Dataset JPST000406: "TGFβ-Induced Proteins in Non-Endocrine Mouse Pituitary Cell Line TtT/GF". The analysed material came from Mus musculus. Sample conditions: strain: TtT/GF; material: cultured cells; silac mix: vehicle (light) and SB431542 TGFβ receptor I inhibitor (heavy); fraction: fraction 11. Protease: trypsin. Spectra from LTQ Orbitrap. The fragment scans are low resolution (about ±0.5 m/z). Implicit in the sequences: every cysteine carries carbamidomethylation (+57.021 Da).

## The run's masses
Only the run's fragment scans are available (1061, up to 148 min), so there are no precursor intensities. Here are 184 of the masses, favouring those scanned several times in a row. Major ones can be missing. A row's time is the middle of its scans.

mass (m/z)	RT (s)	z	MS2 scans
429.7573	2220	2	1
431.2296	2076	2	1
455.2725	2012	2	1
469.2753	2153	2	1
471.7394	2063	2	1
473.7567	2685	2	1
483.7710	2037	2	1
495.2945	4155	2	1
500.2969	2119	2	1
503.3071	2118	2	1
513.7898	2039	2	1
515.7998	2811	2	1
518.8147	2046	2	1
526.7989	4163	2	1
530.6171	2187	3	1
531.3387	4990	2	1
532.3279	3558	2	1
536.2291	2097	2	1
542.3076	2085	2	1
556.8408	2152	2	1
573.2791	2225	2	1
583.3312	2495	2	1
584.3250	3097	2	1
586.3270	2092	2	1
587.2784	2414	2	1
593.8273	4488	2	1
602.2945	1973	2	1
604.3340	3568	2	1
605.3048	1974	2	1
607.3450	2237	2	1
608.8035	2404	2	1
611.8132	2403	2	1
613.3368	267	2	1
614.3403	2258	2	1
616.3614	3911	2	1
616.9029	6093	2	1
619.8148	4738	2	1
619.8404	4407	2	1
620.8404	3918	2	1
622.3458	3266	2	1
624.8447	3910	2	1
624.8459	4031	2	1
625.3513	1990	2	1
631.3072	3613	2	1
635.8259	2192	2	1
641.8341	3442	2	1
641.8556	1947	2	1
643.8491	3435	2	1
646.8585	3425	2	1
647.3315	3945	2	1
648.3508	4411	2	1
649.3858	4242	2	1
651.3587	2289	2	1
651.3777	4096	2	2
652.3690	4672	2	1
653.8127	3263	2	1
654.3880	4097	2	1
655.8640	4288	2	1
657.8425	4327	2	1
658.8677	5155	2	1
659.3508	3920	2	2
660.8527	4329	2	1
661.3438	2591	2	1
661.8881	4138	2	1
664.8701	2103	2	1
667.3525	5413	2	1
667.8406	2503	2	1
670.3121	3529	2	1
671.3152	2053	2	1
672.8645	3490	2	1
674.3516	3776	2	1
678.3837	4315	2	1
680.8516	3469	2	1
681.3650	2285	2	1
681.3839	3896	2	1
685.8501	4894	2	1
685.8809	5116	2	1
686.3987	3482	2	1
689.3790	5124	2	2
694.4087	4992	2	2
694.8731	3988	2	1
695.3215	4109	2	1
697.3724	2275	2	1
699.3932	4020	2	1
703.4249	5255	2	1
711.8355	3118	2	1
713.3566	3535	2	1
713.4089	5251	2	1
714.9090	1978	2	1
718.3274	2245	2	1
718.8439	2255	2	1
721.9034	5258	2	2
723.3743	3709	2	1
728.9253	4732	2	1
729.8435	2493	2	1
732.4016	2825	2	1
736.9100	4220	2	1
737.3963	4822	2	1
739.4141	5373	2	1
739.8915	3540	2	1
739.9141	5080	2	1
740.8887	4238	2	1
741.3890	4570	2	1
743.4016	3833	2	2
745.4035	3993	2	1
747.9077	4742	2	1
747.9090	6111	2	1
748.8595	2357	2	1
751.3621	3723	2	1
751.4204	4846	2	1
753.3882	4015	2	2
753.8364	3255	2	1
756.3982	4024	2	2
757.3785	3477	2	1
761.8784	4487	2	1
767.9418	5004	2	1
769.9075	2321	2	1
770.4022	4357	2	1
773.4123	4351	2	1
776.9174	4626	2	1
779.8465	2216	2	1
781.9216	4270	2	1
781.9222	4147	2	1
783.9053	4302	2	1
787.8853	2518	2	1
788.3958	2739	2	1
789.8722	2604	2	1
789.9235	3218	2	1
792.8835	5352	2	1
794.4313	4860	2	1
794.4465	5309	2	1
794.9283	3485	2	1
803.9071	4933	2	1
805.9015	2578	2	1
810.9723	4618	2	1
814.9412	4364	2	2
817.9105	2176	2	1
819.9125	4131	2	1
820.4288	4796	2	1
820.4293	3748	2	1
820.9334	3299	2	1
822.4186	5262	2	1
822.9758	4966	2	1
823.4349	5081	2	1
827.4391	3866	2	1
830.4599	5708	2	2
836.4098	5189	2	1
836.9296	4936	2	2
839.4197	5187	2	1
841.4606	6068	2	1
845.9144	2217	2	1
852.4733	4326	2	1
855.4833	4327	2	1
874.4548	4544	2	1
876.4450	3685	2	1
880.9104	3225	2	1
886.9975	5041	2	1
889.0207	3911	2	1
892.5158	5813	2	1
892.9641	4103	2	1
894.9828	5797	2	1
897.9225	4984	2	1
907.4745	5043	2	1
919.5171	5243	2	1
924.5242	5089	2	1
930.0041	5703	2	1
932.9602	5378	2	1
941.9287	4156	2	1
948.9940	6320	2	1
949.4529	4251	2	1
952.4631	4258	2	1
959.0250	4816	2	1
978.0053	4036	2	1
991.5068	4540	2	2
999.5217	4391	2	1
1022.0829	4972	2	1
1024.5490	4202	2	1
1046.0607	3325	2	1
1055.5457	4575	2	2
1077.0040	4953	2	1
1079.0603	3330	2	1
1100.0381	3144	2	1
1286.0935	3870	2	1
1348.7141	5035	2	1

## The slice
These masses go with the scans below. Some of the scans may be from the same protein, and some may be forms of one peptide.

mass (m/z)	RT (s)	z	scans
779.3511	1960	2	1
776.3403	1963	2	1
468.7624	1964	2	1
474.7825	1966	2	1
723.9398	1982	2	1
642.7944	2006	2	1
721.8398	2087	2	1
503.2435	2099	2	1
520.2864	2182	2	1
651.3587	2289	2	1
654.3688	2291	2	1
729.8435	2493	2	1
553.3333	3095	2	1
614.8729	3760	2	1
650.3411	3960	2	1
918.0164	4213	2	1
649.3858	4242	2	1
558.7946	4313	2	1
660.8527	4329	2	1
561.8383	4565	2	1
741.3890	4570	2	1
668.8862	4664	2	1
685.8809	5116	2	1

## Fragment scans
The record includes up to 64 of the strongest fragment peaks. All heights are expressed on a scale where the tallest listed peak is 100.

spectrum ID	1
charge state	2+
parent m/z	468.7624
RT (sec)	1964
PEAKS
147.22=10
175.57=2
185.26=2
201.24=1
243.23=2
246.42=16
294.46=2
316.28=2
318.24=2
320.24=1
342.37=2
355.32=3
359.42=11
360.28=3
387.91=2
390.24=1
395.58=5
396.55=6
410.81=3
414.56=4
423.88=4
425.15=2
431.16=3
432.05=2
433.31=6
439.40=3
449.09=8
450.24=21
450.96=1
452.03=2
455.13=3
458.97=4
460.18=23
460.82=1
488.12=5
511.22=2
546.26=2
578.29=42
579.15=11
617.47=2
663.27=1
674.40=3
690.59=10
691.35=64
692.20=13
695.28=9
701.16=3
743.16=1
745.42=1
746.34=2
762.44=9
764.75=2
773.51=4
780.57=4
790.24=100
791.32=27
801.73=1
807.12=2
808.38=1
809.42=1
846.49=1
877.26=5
Top hit: RYEEIVK
Est. probability: 99%
Protein: Elongation factor 1-alpha 1 (Eef1a1, P10126)
What each peak is: 147.22 [y1]; 246.42 [y2]; 342.37 [y3-NH3]; 359.42 [y3]; 360.28 [y3 isotope]; 431.16 [b3-H2O]; 449.09 [b3]; 578.29 [b4]; 579.15 [b4 isotope]; 674.40 [b5-NH3]; 691.35 [b5]; 692.20 [b5 isotope]; 762.44 [y6-H2O or a6]; 773.51 [b6-NH3]; 780.57 [y6]; 790.24 [b6]; 791.32 [b6 isotope]

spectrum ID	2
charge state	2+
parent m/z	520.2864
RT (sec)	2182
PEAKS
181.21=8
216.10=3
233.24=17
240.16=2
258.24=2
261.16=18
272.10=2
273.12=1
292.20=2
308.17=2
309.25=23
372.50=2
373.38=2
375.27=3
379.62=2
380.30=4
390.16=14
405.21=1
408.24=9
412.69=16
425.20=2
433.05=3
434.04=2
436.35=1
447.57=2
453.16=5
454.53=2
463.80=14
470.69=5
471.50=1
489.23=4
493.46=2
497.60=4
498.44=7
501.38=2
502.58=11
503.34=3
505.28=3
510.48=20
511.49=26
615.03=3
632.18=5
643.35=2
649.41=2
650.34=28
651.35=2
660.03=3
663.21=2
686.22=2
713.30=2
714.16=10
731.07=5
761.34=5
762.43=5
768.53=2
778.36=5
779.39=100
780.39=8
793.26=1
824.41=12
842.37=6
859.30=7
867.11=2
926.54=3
Top hit: LFEQNVQR(+6)
Est. probability: 99%
Protein: NEDD8-conjugating enzyme Ubc12 (Ube2m, P61082)
What each peak is: 181.21 [y1]; 233.24 [a2]; 261.16 [b2]; 292.20 [y2-NH3]; 309.25 [y2]; 390.16 [b3]; 408.24 [y3]; 463.80 [y7(2+)]; 505.28 [y4-NH3]; 511.49 [precursor-H2O(2+)]; 650.34 [y5]; 651.35 [y5 isotope]; 713.30 [b6-H2O]; 761.34 [y6-H2O]; 779.39 [y6]; 780.39 [y6 isotope]; 842.37 [b7-NH3]; 859.30 [b7]; 926.54 [y7]

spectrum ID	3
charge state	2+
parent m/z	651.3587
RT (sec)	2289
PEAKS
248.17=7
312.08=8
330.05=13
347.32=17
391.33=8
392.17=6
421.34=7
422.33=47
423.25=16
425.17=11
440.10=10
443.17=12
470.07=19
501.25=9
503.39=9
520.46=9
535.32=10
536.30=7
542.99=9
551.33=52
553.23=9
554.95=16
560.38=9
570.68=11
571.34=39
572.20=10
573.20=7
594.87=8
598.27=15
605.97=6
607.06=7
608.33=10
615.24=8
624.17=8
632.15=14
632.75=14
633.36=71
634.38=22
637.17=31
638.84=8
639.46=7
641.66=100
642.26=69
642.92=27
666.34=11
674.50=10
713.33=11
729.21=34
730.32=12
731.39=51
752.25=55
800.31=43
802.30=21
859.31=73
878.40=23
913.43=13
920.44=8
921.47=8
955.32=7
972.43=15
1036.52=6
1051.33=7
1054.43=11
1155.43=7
Top hit: ISELGAGNGGVVTK
Est. probability: 99%
Protein: Dual specificity mitogen-activated protein kinase kinase 2 (Map2k2, Q63932)
What each peak is: 248.17 [y2]; 312.08 [b3-H2O]; 330.05 [b3]; 347.32 [y3]; 421.34 [y10-H2O(2+)]; 425.17 [b4-H2O]; 443.17 [b4]; 503.39 [y5]; 551.33 [y12(2+)]; 553.23 [b6-H2O]; 560.38 [y6]; 571.34 [b6]; 572.20 [b6 isotope]; 594.87 [y13(2+)]; 642.26 [precursor-H2O(2+)]; 674.50 [y7]; 713.33 [y8-H2O]; 731.39 [y8]; 802.30 [y9]; 859.31 [y10]; 972.43 [y11]; 1036.52 [b12-H2O]; 1054.43 [b12]; 1155.43 [b13]

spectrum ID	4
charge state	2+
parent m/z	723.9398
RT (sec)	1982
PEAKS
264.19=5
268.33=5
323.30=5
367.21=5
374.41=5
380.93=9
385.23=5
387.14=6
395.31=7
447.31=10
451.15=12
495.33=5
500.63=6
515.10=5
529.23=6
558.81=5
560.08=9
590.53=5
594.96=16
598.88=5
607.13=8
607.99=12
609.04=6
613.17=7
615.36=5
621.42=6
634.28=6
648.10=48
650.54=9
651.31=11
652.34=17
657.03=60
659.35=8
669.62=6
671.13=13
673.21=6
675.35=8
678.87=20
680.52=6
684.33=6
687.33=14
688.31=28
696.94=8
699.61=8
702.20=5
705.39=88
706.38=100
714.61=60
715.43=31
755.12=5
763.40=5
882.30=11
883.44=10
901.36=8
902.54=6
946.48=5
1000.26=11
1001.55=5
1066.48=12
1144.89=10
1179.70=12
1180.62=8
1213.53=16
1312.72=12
Top hit: K(+6)VNVVEQEK(+6)IDK(+6)
Est. probability: 99%
Protein: Alpha-enolase (Eno1, P17182)
What each peak is: 268.33 [y2]; 380.93 [y3]; 447.31 [b4]; 451.15 [y7(2+)]; 500.63 [y8(2+)]; 515.10 [y4]; 529.23 [b5-NH3]; 607.13 [y10(2+)]; 648.10 [b11(2+) or y11-H2O(2+)]; 657.03 [y11(2+)]; 675.35 [b6]; 714.61 [precursor-H2O(2+)]; 901.36 [y7]; 1000.26 [y8]; 1066.48 [b9]; 1179.70 [b10]; 1180.62 [b10 isotope]; 1213.53 [y10]; 1312.72 [y11]

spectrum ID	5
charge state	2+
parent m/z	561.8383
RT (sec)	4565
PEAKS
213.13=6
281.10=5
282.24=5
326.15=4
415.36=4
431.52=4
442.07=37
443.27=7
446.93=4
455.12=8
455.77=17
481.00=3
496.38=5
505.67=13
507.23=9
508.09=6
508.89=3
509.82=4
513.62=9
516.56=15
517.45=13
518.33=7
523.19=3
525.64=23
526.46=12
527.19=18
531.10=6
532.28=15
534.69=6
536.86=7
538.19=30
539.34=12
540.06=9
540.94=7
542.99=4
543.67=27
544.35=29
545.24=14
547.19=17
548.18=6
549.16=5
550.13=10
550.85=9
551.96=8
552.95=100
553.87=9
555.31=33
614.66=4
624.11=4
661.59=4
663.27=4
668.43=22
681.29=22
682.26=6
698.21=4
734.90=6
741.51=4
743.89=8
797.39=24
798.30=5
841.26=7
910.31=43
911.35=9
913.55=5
Top hit: VLIEILCTR(+6)
Est. probability: 99%
Protein: Annexin A7 (Anxa7, Q07076)
What each peak is: 213.13 [b2]; 282.24 [y2]; 326.15 [b3]; 442.07 [y3]; 455.12 [b4]; 455.77 [y7(2+)]; 538.19 [y4-NH3]; 539.34 [y4-NH3 isotope]; 552.95 [precursor-H2O(2+)]; 555.31 [y4]; 663.27 [b6-H2O]; 668.43 [y5]; 681.29 [b6]; 682.26 [b6 isotope]; 797.39 [y6]; 798.30 [y6 isotope]; 910.31 [y7]; 911.35 [y7 isotope]

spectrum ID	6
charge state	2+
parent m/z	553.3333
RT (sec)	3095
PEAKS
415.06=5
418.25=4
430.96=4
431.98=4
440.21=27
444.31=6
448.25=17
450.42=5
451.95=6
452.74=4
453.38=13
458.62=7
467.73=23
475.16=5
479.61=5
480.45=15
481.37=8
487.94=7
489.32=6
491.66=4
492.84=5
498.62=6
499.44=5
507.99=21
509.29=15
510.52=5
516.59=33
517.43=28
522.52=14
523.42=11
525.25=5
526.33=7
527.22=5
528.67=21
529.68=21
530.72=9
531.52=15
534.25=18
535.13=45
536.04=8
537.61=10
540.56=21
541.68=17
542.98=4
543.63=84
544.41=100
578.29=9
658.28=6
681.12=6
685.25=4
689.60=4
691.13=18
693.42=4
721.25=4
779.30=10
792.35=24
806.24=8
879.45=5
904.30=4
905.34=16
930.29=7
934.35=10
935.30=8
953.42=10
Top hit: LSLTQDPVVK(+6)
Est. probability: 98%
Protein: Heat shock 70 kDa protein 4L (Hspa4l, P48722)
What each peak is: 415.06 [b4]; 448.25 [y4]; 453.38 [y8(2+)]; 525.25 [b5-H2O]; 526.33 [b5-NH3]; 544.41 [precursor-H2O(2+)]; 658.28 [b6]; 691.13 [y6]; 792.35 [y7]; 905.34 [y8]; 953.42 [b9]

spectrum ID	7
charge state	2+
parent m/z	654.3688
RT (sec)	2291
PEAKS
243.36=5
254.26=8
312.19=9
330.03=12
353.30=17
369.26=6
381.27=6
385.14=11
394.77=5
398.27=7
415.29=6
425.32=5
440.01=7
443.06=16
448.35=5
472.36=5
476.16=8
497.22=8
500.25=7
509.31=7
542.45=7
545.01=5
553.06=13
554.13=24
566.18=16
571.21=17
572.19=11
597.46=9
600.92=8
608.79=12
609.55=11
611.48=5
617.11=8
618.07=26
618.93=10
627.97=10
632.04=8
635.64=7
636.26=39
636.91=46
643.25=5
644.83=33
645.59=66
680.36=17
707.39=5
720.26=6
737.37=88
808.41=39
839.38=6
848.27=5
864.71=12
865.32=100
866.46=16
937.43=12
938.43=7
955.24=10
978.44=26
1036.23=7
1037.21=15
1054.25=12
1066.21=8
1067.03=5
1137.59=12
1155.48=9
Against scan 3, the neutral mass is about 6.02 Da heavier. The peaks in common include that scan's b3, b4, b6, b12 and b13. Shifted by that mass: scan 3's y2 to 254.26, y3 to 353.30, y5 to 509.31, y6 to 566.18, y7 to 680.36.
Top hit: ISELGAGNGGVVTK(+6)
Est. probability: 99%
Protein: Dual specificity mitogen-activated protein kinase kinase 2 (Map2k2, Q63932)
What each peak is: 254.26 [y2]; 312.19 [b3-H2O]; 330.03 [b3]; 353.30 [y3]; 369.26 [y8(2+)]; 415.29 [a4]; 425.32 [b4-H2O]; 443.06 [b4]; 472.36 [a5]; 500.25 [b5]; 509.31 [y5]; 553.06 [b6-H2O]; 554.13 [y12(2+) or b6-NH3]; 566.18 [y6]; 571.21 [b6]; 627.97 [b7]; 645.59 [precursor-H2O(2+)]; 680.36 [y7]; 720.26 [y8-NH3]; 737.37 [y8]; 808.41 [y9]; 839.38 [b10-NH3]; 848.27 [y10-NH3]; 865.32 [y10]; 866.46 [y10 isotope]; 937.43 [b11-H2O]; 955.24 [b11]; 978.44 [y11]; 1054.25 [b12]; 1137.59 [b13-H2O]; 1155.48 [b13]

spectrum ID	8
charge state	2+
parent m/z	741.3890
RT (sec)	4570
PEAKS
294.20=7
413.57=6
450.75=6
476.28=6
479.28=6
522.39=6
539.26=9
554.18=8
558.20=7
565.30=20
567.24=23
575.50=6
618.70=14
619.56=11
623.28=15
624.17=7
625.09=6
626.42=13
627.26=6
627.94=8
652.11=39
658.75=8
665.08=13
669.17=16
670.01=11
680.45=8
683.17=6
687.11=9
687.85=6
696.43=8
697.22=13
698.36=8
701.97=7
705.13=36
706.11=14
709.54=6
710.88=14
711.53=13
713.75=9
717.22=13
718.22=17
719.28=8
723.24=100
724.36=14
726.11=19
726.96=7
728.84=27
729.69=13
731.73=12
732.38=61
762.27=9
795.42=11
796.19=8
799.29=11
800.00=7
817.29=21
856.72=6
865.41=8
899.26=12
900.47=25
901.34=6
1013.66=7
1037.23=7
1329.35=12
Top hit: FASYLTFSPSEVK(+6)
Est. probability: 98%
Protein: Delta-1-pyrroline-5-carboxylate synthase (Aldh18a1, Q9Z110)
What each peak is: 450.75 [y8(2+)]; 554.18 [a5]; 565.30 [y5]; 652.11 [y6]; 665.08 [b6-H2O]; 683.17 [b6]; 732.38 [precursor-H2O(2+)]; 799.29 [y7]; 899.26 [b8-H2O]; 900.47 [y8]; 901.34 [y8 isotope]; 1329.35 [b12]

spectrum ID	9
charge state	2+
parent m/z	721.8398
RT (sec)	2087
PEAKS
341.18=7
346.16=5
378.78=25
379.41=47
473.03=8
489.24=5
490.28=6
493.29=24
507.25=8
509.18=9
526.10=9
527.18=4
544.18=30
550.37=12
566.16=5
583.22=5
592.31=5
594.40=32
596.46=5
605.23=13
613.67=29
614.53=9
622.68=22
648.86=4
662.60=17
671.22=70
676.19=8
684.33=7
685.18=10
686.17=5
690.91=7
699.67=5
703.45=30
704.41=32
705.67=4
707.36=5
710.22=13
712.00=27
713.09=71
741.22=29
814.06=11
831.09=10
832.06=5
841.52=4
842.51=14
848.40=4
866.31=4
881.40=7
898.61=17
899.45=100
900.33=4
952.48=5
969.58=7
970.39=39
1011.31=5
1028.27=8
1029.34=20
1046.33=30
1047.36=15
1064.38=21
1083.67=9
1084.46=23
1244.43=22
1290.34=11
Top hit: TPCNAGTFSQPEK(+6)
Est. probability: 99%
Protein: Mitotic checkpoint protein BUB3 (Bub3, Q9WVA3)
What each peak is: 341.18 [b3-H2O]; 379.41 [y3]; 473.03 [b4]; 489.24 [y4-H2O]; 490.28 [y4-NH3]; 507.25 [y4]; 526.10 [b5-H2O]; 544.18 [b5]; 583.22 [b6-H2O]; 594.40 [y5]; 622.68 [y11(2+)]; 671.22 [y12(2+)]; 684.33 [b7-H2O]; 685.18 [b7-NH3]; 686.17 [b7-NH3 isotope]; 713.09 [precursor-H2O(2+)]; 741.22 [y6]; 842.51 [y7]; 881.40 [y8-H2O]; 899.45 [y8]; 900.33 [y8 isotope]; 952.48 [y9-H2O]; 970.39 [y9]; 1046.33 [b10-H2O]; 1064.38 [b10]; 1084.46 [y10]; 1244.43 [y11]; 1290.34 [b12]

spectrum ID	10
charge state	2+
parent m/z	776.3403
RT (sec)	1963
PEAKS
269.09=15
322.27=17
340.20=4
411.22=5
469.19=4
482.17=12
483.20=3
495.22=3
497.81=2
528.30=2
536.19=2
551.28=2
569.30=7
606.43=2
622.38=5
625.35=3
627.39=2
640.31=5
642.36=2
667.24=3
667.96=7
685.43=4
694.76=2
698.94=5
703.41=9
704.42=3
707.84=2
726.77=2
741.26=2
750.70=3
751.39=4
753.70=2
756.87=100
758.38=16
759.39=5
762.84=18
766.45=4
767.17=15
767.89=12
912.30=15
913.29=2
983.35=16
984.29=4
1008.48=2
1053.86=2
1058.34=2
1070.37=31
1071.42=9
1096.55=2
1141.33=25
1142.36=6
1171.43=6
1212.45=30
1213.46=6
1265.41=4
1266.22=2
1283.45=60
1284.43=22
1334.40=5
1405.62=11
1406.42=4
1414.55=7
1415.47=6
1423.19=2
Top hit: HMAAASAECQNYAK
Est. probability: 99%
Protein: Ribosome-binding protein 1 (Rrbp1, Q99PL5)
What each peak is: 269.09 [b2]; 340.20 [b3]; 411.22 [b4]; 482.17 [b5]; 483.20 [b5 isotope]; 495.22 [y4]; 569.30 [b6]; 640.31 [b7]; 703.41 [b13(2+)]; 741.26 [a8]; 751.39 [b8-H2O]; 767.17 [precursor-H2O(2+)]; 912.30 [y7]; 913.29 [y7 isotope]; 983.35 [y8]; 984.29 [y8 isotope]; 1070.37 [y9]; 1071.42 [y9 isotope]; 1141.33 [y10]; 1142.36 [y10 isotope]; 1171.43 [b11]; 1212.45 [y11]; 1213.46 [y11 isotope]; 1265.41 [y12-H2O]; 1266.22 [y12-H2O isotope]; 1283.45 [y12]; 1284.43 [y12 isotope]; 1334.40 [b12]; 1405.62 [b13]; 1406.42 [b13 isotope]; 1414.55 [y13]; 1415.47 [y13 isotope]

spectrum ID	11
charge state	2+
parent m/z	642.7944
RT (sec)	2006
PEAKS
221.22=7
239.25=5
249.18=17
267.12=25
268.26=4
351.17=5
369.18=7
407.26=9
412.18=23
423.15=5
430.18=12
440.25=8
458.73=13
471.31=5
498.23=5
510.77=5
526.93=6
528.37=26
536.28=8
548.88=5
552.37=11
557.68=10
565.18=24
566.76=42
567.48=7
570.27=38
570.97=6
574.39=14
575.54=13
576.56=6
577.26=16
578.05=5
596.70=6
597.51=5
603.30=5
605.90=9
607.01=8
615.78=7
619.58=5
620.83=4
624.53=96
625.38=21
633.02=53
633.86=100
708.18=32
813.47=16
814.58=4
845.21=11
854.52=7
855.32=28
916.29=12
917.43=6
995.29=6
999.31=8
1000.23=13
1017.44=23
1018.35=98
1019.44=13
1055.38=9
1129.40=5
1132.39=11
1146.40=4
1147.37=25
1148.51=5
Top hit: HEYFMHATDK(+6)
Est. probability: 99%
Protein: Dystroglycan 1 (Dag1, Q62165)
What each peak is: 249.18 [b2-H2O]; 267.12 [b2]; 351.17 [y3-H2O]; 369.18 [y3]; 412.18 [b3-H2O]; 430.18 [b3]; 440.25 [y4]; 458.73 [b7(2+)]; 566.76 [b9(2+)]; 574.39 [y9(2+)]; 577.26 [y5 or b4]; 633.86 [precursor-H2O(2+)]; 708.18 [y6 or b5]; 845.21 [b6]; 855.32 [y7]; 916.29 [b7]; 917.43 [b7 isotope]; 999.31 [b8-H2O]; 1017.44 [b8]; 1018.35 [y8]; 1019.44 [y8 isotope]; 1129.40 [y9-H2O]; 1132.39 [b9]; 1147.37 [y9]; 1148.51 [y9 isotope]

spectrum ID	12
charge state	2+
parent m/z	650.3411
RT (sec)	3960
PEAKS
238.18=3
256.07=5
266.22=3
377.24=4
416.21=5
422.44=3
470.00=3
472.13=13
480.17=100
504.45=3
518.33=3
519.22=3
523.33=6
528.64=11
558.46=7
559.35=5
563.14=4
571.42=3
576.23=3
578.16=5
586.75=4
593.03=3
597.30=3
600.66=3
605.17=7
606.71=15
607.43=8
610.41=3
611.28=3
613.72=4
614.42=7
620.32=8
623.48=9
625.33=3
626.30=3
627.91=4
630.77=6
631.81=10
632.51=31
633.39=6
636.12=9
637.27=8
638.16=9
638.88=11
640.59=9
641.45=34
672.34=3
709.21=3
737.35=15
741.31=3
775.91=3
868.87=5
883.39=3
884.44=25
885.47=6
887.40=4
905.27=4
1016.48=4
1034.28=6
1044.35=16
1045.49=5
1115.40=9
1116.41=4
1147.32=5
Top hit: SPACFTLQELK(+6)
Est. probability: 99%
Protein: Ran GTPase-activating protein 1 (Rangap1, P46061)
What each peak is: 256.07 [b3]; 266.22 [y2]; 563.14 [b5]; 606.71 [y10(2+)]; 636.12 [y5]; 641.45 [precursor-H2O(2+)]; 737.35 [y6]; 884.44 [y7]; 885.47 [y7 isotope]; 887.40 [b8-H2O]; 905.27 [b8]; 1034.28 [b9]; 1044.35 [y8]; 1045.49 [y8 isotope]; 1115.40 [y9]; 1116.41 [y9 isotope]; 1147.32 [b10]

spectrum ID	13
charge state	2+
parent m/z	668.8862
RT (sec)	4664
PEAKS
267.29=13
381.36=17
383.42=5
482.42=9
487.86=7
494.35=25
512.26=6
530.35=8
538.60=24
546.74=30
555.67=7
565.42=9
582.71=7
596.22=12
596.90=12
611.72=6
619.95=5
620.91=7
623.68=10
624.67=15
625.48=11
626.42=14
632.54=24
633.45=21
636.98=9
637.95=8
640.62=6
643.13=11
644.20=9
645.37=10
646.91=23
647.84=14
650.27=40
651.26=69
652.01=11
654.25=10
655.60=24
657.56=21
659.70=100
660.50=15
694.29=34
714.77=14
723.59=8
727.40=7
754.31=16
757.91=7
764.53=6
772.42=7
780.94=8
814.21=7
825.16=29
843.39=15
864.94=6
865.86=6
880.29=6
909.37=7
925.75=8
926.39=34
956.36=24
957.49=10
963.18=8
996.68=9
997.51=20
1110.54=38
Top hit: LILTALDGGNPPR
Est. probability: 90%
Protein: Protocadherin beta 2 (Pcdhb2, Q91Y00)
What each peak is: 494.35 [b5-H2O]; 512.26 [b5]; 555.67 [y11(2+)]; 659.70 [precursor-H2O(2+)]; 825.16 [y8]; 997.51 [y10]; 1110.54 [y11]

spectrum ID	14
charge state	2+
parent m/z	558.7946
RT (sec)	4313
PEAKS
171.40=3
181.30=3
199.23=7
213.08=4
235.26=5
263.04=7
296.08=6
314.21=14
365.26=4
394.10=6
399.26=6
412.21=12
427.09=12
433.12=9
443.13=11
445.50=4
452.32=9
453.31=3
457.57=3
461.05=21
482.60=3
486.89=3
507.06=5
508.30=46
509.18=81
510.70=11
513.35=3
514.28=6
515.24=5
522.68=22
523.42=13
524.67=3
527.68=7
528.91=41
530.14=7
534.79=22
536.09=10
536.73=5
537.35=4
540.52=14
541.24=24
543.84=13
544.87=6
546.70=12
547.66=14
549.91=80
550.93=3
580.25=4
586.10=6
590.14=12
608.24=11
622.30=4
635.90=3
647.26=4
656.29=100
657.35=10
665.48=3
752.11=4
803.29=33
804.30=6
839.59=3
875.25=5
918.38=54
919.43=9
Top hit: TPDFFGSALR(+6)
Est. probability: 99%
Protein: Integrin alpha-5 (Itga5, P11688)
What each peak is: 296.08 [b3-H2O]; 314.21 [b3]; 365.26 [y3]; 433.12 [a4]; 443.13 [b4-H2O]; 452.32 [y4]; 453.31 [y4 isotope]; 461.05 [b4]; 508.30 [y9(2+)]; 509.18 [y5]; 549.91 [precursor-H2O(2+)]; 590.14 [b5-H2O]; 608.24 [b5]; 647.26 [b6-H2O]; 656.29 [y6]; 657.35 [y6 isotope]; 752.11 [b7]; 803.29 [y7]; 804.30 [y7 isotope]; 918.38 [y8]; 919.43 [y8 isotope]

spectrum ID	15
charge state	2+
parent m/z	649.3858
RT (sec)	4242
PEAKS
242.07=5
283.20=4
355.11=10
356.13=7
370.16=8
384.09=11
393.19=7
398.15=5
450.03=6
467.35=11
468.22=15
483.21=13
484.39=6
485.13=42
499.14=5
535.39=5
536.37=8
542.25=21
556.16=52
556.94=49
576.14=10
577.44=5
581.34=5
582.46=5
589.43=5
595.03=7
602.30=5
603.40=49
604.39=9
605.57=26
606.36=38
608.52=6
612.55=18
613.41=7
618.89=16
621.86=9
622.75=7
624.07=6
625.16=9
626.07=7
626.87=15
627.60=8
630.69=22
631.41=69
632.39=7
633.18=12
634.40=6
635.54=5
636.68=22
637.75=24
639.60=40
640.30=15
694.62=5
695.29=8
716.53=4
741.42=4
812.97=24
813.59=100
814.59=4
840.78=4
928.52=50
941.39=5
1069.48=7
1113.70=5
Top hit: SPGQDPIPIVLR(+6)
Est. probability: 99%
Protein: Rho GTPase-activating protein 1 (Arhgap1, Q5FWK3)
What each peak is: 242.07 [b3]; 370.16 [b4]; 393.19 [y3]; 468.22 [b5-NH3]; 485.13 [b5]; 603.40 [y5]; 604.39 [y5 isotope]; 606.36 [y11(2+)]; 640.30 [precursor-H2O(2+)]; 695.29 [b7]; 716.53 [y6]; 813.59 [y7]; 814.59 [y7 isotope]; 928.52 [y8]; 1113.70 [y10]

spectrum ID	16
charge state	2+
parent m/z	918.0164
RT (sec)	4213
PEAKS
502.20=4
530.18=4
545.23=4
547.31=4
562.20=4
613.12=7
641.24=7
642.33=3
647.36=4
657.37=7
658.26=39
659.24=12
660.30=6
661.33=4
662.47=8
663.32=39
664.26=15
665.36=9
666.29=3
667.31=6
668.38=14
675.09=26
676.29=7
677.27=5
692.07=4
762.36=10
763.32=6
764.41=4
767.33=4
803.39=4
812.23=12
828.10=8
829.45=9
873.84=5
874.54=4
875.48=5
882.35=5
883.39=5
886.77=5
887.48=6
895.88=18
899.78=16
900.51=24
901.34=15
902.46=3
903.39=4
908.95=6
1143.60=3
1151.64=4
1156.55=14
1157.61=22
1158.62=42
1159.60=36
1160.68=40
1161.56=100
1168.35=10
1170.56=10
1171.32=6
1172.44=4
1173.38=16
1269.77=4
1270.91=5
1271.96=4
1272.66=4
Top hit: unknown

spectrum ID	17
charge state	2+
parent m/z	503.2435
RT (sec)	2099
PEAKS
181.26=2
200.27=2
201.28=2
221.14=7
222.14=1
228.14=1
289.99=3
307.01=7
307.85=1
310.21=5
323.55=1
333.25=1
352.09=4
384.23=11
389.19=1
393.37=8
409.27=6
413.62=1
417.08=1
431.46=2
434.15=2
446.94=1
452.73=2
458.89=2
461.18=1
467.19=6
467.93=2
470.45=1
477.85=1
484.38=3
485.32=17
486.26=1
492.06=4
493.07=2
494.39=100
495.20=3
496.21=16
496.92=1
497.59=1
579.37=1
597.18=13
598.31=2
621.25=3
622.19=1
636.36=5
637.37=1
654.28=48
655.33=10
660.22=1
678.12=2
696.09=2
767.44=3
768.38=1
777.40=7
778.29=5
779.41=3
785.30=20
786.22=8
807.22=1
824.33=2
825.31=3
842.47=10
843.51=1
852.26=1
Top hit: YGMGTSVER(+6)
Est. probability: 99%
Protein: Pyruvate dehydrogenase E1 component subunit alpha, somatic form, mitochondrial (Pdha1, P35486)
What each peak is: 181.26 [y1]; 221.14 [b2]; 310.21 [y2]; 352.09 [b3]; 384.23 [y7-H2O(2+)]; 393.37 [y7(2+)]; 492.06 [b5-H2O]; 493.07 [b5-H2O isotope]; 494.39 [precursor-H2O(2+)]; 496.21 [y4]; 597.18 [b6 or y5]; 636.36 [y6-H2O]; 637.37 [y6-H2O isotope]; 654.28 [y6]; 655.33 [y6 isotope]; 767.44 [y7-H2O]; 768.38 [y7-H2O isotope]; 785.30 [y7]; 786.22 [y7 isotope]; 842.47 [y8]; 843.51 [y8 isotope]

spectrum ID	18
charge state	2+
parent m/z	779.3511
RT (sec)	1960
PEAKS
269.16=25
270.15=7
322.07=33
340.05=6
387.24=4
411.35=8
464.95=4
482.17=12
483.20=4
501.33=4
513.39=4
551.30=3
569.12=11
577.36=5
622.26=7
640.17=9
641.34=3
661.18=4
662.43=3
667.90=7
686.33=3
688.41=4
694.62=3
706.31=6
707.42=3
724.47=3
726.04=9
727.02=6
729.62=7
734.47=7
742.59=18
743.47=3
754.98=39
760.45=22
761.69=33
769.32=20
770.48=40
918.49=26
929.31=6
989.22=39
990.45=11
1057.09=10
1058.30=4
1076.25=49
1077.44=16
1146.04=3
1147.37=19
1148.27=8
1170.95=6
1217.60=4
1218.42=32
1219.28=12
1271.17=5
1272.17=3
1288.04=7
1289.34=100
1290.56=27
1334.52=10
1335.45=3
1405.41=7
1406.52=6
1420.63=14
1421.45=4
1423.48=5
Against scan 10, this peptide measures about 6.02 Da heavier. Recurring here: scan 10's b2, b3, b5, b6, b7, b12 and b13. Shifted by that mass: that scan's y4 to 501.33, y7 to 918.49, y8 to 989.22, y9 to 1076.25, y10 to 1147.37.
Top hit: HMAAASAECQNYAK(+6)
Est. probability: 99%
Protein: Ribosome-binding protein 1 (Rrbp1, Q99PL5)
What each peak is: 269.16 [b2]; 322.07 [b3-H2O]; 340.05 [b3]; 387.24 [y3]; 482.17 [b5]; 501.33 [y4]; 551.30 [b6-H2O]; 569.12 [b6]; 622.26 [b7-H2O]; 640.17 [b7]; 641.34 [b7 isotope]; 769.32 [b8]; 770.48 [precursor-H2O(2+)]; 918.49 [y7]; 929.31 [b9]; 989.22 [y8]; 1057.09 [b10]; 1076.25 [y9]; 1077.44 [y9 isotope]; 1147.37 [y10]; 1148.27 [y10 isotope]; 1218.42 [y11]; 1219.28 [y11 isotope]; 1289.34 [y12]; 1334.52 [b12]; 1335.45 [b12 isotope]; 1405.41 [b13]; 1406.52 [b13 isotope]; 1420.63 [y13]; 1421.45 [y13 isotope]

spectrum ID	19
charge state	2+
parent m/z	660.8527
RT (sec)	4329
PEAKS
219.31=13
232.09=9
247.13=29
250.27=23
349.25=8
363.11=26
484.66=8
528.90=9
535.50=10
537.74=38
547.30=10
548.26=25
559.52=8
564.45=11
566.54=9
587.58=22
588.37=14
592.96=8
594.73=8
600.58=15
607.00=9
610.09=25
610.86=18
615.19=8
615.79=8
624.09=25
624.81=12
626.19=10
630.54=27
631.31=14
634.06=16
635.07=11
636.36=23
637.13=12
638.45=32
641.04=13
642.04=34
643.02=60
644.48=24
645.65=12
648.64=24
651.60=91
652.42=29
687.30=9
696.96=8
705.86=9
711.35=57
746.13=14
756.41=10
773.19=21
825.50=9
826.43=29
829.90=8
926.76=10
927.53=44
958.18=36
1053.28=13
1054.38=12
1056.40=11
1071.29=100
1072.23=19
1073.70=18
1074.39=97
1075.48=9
Top hit: VFFTDYGQIPK(+6)
Est. probability: 99%
Protein: Prolow-density lipoprotein receptor-related protein 1 (Lrp1, Q91ZX7)
What each peak is: 232.09 [y2-H2O]; 247.13 [b2]; 363.11 [y3]; 537.74 [y9(2+)]; 548.26 [y5]; 610.09 [b5]; 651.60 [precursor-H2O(2+)]; 711.35 [y6]; 773.19 [b6]; 826.43 [y7]; 927.53 [y8]; 958.18 [b8]; 1056.40 [y9-H2O]; 1071.29 [b9]; 1072.23 [b9 isotope]; 1074.39 [y9]; 1075.48 [y9 isotope]

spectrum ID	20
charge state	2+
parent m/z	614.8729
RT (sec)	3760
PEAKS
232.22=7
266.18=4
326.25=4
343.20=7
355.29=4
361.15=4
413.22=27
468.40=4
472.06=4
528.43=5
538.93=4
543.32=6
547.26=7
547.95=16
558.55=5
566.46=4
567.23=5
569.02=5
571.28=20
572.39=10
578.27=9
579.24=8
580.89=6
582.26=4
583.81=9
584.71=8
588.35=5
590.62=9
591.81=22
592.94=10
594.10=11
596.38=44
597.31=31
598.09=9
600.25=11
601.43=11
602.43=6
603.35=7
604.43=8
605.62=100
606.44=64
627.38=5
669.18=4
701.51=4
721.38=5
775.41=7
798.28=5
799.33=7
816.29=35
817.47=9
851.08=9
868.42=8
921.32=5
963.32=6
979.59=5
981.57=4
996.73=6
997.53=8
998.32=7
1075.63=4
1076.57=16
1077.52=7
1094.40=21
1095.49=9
Top hit: K(+6)PEQIVDFLK(+6)
Est. probability: 99%
Protein: Serine/threonine-protein phosphatase 6 regulatory subunit 3 (Ppp6r3, Q922D4)
What each peak is: 232.22 [b2]; 266.18 [y2]; 343.20 [b3-H2O]; 361.15 [b3]; 413.22 [y3]; 472.06 [b4-NH3]; 547.95 [y9(2+)]; 605.62 [precursor-H2O(2+)]; 627.38 [y5]; 701.51 [b6]; 798.28 [b7-H2O]; 799.33 [b7-NH3]; 816.29 [b7]; 817.47 [b7 isotope]; 868.42 [y7]; 963.32 [b8]; 979.59 [y8-H2O]; 997.53 [y8]; 1076.57 [b9]; 1094.40 [y9]; 1095.49 [y9 isotope]

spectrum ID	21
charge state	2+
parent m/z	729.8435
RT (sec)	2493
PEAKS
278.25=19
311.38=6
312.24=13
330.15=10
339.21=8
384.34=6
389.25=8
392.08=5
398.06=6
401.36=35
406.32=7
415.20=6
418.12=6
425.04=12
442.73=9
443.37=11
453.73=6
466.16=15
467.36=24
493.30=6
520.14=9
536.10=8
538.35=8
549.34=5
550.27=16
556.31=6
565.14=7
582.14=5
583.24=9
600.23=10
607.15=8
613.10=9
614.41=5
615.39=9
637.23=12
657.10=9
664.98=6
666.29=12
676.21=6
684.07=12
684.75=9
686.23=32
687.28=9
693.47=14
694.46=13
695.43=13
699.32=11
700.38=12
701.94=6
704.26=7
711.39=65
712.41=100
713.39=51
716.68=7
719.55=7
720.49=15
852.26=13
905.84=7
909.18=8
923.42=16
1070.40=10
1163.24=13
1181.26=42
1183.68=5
Top hit: DCLFASQSGSQPR(+6)
Est. probability: 99%
Protein: Alpha-mannosidase 2 (Man2a1, P27046)
What each peak is: 278.25 [y2]; 406.32 [y3]; 493.30 [y4]; 536.10 [b4]; 550.27 [y5]; 607.15 [b5]; 637.23 [y6]; 666.29 [a6]; 676.21 [b6-H2O]; 852.26 [y8]; 909.18 [b8]; 923.42 [y9]; 1070.40 [y10]; 1181.26 [b11]; 1183.68 [y11]

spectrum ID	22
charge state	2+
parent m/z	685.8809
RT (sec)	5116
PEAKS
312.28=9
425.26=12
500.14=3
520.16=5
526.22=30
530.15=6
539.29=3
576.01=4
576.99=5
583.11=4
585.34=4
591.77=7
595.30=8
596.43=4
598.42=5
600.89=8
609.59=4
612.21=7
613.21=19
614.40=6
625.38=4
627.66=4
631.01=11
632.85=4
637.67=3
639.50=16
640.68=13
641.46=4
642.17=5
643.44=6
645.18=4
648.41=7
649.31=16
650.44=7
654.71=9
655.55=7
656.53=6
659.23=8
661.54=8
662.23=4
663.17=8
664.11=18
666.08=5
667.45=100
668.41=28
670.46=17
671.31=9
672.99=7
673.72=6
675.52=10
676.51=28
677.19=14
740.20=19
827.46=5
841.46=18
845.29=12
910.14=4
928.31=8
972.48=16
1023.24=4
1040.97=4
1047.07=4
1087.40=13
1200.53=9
Top hit: VALDMTTLTIMR(+6)
Est. probability: 99%
Protein: 26S proteasome regulatory subunit 10B (Psmc6, P62334)
What each peak is: 312.28 [y2]; 425.26 [y3]; 526.22 [y4]; 530.15 [b5]; 600.89 [y10(2+)]; 613.21 [b6-H2O]; 614.40 [b6-H2O isotope]; 631.01 [b6]; 639.50 [y5]; 740.20 [y6]; 827.46 [b8-H2O]; 841.46 [y7]; 845.29 [b8]; 928.31 [b9-H2O]; 972.48 [y8]; 1087.40 [y9]; 1200.53 [y10]

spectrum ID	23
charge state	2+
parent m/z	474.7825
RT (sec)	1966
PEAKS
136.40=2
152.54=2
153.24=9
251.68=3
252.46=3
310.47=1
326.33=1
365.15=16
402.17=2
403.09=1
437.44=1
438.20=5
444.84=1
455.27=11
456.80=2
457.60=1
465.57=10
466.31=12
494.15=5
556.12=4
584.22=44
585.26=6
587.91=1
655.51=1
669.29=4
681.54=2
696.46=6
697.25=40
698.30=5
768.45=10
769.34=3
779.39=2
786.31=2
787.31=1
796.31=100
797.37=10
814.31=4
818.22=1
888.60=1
Top hit: R(+6)YEEIVK(+6)
Est. probability: 99%
Protein: Elongation factor 1-alpha 1 (Eef1a1, P10126)
What each peak is: 365.15 [y3]; 438.20 [b3-NH3]; 455.27 [b3]; 465.57 [precursor-H2O(2+)]; 494.15 [y4]; 556.12 [a4]; 584.22 [b4]; 585.26 [b4 isotope]; 669.29 [a5]; 697.25 [b5]; 698.30 [b5 isotope]; 768.45 [y6-H2O or a6]; 796.31 [b6]; 797.37 [b6 isotope]

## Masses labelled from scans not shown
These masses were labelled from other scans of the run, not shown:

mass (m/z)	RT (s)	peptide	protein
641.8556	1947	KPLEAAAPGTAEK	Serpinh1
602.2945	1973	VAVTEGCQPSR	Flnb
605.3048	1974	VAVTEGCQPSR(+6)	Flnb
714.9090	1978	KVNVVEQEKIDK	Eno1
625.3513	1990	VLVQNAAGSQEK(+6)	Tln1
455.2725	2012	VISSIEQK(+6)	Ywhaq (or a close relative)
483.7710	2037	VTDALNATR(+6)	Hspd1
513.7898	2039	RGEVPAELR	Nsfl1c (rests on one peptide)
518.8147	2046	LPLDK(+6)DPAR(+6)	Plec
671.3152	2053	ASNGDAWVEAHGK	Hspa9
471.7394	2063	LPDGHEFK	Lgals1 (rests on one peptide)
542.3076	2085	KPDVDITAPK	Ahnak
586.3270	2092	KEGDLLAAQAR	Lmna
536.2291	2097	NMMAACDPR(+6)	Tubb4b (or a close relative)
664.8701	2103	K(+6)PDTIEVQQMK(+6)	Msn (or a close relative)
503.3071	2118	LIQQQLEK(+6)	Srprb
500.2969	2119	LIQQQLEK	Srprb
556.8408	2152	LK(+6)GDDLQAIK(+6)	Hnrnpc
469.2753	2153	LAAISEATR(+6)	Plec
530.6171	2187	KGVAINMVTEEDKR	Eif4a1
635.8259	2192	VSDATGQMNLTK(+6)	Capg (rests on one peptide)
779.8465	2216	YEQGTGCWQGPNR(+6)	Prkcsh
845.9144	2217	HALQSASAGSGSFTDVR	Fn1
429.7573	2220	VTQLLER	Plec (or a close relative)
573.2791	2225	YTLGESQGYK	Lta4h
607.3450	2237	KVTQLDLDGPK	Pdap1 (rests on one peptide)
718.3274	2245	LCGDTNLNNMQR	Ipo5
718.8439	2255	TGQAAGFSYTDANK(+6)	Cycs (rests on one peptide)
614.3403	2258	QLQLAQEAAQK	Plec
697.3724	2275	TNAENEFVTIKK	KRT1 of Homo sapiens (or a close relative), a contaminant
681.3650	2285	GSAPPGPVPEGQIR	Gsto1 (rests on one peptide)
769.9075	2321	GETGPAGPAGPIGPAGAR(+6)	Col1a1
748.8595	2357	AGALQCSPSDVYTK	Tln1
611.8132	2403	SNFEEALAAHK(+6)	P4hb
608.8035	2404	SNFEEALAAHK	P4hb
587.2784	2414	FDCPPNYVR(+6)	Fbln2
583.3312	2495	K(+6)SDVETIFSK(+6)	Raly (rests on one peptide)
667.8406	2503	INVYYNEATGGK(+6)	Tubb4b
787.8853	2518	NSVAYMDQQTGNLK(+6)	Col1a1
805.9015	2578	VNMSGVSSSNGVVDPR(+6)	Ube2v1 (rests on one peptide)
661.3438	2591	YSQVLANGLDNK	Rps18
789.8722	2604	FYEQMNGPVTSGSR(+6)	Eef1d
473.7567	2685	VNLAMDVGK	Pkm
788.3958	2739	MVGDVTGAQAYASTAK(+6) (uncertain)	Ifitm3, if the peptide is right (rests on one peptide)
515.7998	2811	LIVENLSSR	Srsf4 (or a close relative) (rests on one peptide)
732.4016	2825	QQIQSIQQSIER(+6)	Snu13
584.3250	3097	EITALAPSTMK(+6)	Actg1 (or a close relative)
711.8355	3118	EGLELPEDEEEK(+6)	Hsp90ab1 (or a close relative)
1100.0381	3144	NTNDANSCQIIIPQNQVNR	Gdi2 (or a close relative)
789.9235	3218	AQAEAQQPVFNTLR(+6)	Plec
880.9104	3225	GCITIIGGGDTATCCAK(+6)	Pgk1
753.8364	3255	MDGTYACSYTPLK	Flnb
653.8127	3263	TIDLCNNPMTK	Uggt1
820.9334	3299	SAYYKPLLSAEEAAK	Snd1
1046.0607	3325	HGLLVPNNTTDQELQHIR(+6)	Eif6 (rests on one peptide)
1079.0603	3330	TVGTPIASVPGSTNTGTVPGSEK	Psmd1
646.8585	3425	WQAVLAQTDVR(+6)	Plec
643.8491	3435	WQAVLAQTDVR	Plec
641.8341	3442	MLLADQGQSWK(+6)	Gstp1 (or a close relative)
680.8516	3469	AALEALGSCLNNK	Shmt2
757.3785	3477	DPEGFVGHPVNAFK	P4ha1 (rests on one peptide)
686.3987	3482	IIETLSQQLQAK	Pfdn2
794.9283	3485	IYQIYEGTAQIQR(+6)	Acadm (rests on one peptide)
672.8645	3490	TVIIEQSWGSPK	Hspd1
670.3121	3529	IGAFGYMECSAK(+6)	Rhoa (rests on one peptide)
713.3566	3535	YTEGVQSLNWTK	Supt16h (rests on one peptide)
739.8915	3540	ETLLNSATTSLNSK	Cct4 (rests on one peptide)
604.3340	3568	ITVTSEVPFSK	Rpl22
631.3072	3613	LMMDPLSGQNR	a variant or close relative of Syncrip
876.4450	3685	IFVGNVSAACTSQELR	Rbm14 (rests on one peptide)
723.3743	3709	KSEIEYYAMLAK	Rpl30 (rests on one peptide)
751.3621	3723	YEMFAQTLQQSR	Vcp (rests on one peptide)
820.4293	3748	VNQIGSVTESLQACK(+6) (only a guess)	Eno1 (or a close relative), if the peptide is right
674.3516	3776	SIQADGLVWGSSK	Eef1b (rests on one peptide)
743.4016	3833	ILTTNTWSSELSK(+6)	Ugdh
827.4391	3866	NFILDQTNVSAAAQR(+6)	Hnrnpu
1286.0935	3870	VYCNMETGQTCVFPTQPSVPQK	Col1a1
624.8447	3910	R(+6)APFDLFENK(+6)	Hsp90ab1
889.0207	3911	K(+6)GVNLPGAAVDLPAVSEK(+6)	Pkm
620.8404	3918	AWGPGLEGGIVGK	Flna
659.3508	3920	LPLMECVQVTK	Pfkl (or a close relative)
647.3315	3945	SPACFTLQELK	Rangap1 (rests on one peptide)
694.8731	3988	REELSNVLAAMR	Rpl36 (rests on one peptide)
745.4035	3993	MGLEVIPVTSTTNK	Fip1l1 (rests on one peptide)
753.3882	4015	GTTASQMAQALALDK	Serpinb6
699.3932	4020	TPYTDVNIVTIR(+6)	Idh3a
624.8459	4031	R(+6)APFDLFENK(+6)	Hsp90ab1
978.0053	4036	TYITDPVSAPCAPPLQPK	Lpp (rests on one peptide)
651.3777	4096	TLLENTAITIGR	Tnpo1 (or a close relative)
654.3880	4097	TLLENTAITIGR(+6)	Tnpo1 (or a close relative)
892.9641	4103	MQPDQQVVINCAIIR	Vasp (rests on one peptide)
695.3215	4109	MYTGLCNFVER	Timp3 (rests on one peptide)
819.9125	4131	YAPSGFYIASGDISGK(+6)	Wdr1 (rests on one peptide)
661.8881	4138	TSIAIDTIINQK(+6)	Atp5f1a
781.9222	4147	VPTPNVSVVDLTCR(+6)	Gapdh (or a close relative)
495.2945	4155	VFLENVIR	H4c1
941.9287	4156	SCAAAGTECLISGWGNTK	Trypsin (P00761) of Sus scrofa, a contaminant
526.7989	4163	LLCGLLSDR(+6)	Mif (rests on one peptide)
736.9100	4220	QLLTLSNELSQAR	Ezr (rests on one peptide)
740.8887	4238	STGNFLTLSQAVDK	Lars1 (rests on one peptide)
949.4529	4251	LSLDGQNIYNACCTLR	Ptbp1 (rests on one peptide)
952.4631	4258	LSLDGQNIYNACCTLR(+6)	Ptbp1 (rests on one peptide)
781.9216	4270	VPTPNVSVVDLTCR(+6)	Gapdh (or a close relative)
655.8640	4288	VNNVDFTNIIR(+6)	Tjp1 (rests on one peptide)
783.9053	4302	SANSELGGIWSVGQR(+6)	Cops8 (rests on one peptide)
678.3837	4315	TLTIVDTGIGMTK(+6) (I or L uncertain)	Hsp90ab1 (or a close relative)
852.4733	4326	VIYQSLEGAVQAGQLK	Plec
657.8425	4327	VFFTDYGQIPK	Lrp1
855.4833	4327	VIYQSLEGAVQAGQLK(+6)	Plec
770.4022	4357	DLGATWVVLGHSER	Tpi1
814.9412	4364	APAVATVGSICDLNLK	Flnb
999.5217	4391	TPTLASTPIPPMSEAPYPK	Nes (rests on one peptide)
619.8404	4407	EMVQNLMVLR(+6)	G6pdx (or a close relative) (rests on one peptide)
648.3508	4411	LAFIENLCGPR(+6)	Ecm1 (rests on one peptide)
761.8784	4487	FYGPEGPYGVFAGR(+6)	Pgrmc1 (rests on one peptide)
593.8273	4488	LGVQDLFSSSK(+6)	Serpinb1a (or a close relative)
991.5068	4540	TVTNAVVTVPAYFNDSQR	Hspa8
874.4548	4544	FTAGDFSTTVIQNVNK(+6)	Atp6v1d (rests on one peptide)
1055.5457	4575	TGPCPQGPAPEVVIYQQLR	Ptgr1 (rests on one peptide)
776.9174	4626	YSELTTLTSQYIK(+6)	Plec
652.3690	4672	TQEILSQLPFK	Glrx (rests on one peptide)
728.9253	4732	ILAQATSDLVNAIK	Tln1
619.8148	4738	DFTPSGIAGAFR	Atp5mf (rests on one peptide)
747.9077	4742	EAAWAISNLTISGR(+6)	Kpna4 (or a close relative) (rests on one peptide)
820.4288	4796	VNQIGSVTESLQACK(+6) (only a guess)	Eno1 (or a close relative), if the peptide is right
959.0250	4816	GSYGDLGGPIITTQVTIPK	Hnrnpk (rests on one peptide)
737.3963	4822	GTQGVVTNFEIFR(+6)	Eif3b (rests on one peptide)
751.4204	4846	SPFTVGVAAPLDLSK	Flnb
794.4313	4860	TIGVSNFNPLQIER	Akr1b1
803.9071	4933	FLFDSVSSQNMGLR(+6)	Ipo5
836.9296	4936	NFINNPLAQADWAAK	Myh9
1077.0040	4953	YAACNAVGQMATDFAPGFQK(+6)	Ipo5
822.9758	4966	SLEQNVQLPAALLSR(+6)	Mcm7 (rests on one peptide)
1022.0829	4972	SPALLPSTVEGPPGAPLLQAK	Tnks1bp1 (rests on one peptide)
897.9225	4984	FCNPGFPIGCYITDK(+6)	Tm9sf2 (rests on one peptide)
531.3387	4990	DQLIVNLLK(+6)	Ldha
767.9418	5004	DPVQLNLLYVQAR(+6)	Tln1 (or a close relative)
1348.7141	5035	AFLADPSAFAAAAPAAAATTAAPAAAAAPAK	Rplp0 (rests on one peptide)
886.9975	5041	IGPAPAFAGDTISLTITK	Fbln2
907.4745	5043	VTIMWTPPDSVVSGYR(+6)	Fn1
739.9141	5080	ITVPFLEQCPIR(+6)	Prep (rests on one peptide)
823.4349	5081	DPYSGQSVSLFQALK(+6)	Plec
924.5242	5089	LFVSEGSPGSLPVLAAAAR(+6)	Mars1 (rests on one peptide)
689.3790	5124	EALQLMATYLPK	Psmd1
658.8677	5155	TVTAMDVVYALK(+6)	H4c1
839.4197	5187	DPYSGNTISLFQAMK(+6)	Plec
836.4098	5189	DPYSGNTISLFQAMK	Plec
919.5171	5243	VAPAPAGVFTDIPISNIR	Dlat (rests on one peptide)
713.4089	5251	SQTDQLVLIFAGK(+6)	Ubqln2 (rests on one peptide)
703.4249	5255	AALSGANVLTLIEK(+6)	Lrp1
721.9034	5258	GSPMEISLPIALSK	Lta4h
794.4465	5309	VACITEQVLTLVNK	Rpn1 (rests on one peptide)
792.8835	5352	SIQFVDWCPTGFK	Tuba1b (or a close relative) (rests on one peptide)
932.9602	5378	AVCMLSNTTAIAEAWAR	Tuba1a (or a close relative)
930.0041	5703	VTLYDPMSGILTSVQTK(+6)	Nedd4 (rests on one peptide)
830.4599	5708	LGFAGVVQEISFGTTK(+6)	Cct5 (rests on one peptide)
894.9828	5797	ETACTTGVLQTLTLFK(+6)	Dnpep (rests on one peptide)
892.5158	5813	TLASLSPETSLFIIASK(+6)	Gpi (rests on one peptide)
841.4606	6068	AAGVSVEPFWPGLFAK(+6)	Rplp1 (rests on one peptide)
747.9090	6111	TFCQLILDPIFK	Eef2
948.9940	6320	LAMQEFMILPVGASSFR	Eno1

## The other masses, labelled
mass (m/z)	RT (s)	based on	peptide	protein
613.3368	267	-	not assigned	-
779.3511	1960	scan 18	HMAAASAECQNYAK(+6)	Rrbp1
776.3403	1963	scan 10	HMAAASAECQNYAK	Rrbp1
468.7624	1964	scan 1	RYEEIVK	Eef1a1
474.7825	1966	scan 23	R(+6)YEEIVK(+6)	Eef1a1
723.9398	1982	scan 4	K(+6)VNVVEQEK(+6)IDK(+6)	Eno1
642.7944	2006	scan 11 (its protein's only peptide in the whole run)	HEYFMHATDK(+6)	Dag1 (rests on one peptide)
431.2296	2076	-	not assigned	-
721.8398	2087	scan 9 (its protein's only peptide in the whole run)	TPCNAGTFSQPEK(+6)	Bub3 (rests on one peptide)
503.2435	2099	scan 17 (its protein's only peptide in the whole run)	YGMGTSVER(+6)	Pdha1 (rests on one peptide)
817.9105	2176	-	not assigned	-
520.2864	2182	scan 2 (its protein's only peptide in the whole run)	LFEQNVQR(+6)	Ube2m (rests on one peptide)
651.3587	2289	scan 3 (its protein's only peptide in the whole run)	ISELGAGNGGVVTK	Map2k2 (rests on one peptide)
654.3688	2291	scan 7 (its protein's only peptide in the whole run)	ISELGAGNGGVVTK(+6)	Map2k2 (rests on one peptide)
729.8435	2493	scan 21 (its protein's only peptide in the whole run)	DCLFASQSGSQPR(+6)	Man2a1 (rests on one peptide)
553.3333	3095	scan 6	LSLTQDPVVK(+6)	Hspa4l
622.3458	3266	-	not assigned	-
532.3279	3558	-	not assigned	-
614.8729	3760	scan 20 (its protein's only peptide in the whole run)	K(+6)PEQIVDFLK(+6)	Ppp6r3 (rests on one peptide)
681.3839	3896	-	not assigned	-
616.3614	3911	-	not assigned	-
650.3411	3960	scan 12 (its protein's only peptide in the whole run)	SPACFTLQELK(+6)	Rangap1 (rests on one peptide)
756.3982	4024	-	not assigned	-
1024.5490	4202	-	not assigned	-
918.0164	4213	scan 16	not assigned	-
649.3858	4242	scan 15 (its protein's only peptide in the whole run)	SPGQDPIPIVLR(+6)	Arhgap1 (rests on one peptide)
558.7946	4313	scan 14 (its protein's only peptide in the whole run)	TPDFFGSALR(+6)	Itga5 (rests on one peptide)
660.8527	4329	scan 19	VFFTDYGQIPK(+6)	Lrp1
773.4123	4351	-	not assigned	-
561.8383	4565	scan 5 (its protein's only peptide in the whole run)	VLIEILCTR(+6)	Anxa7 (rests on one peptide)
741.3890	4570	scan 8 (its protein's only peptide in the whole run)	FASYLTFSPSEVK(+6)	Aldh18a1 (rests on one peptide)
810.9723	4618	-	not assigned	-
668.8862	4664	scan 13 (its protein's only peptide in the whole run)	LILTALDGGNPPR	Pcdhb2 (rests on one peptide)
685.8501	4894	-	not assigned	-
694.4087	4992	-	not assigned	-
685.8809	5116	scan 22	VALDMTTLTIMR(+6)	Psmc6
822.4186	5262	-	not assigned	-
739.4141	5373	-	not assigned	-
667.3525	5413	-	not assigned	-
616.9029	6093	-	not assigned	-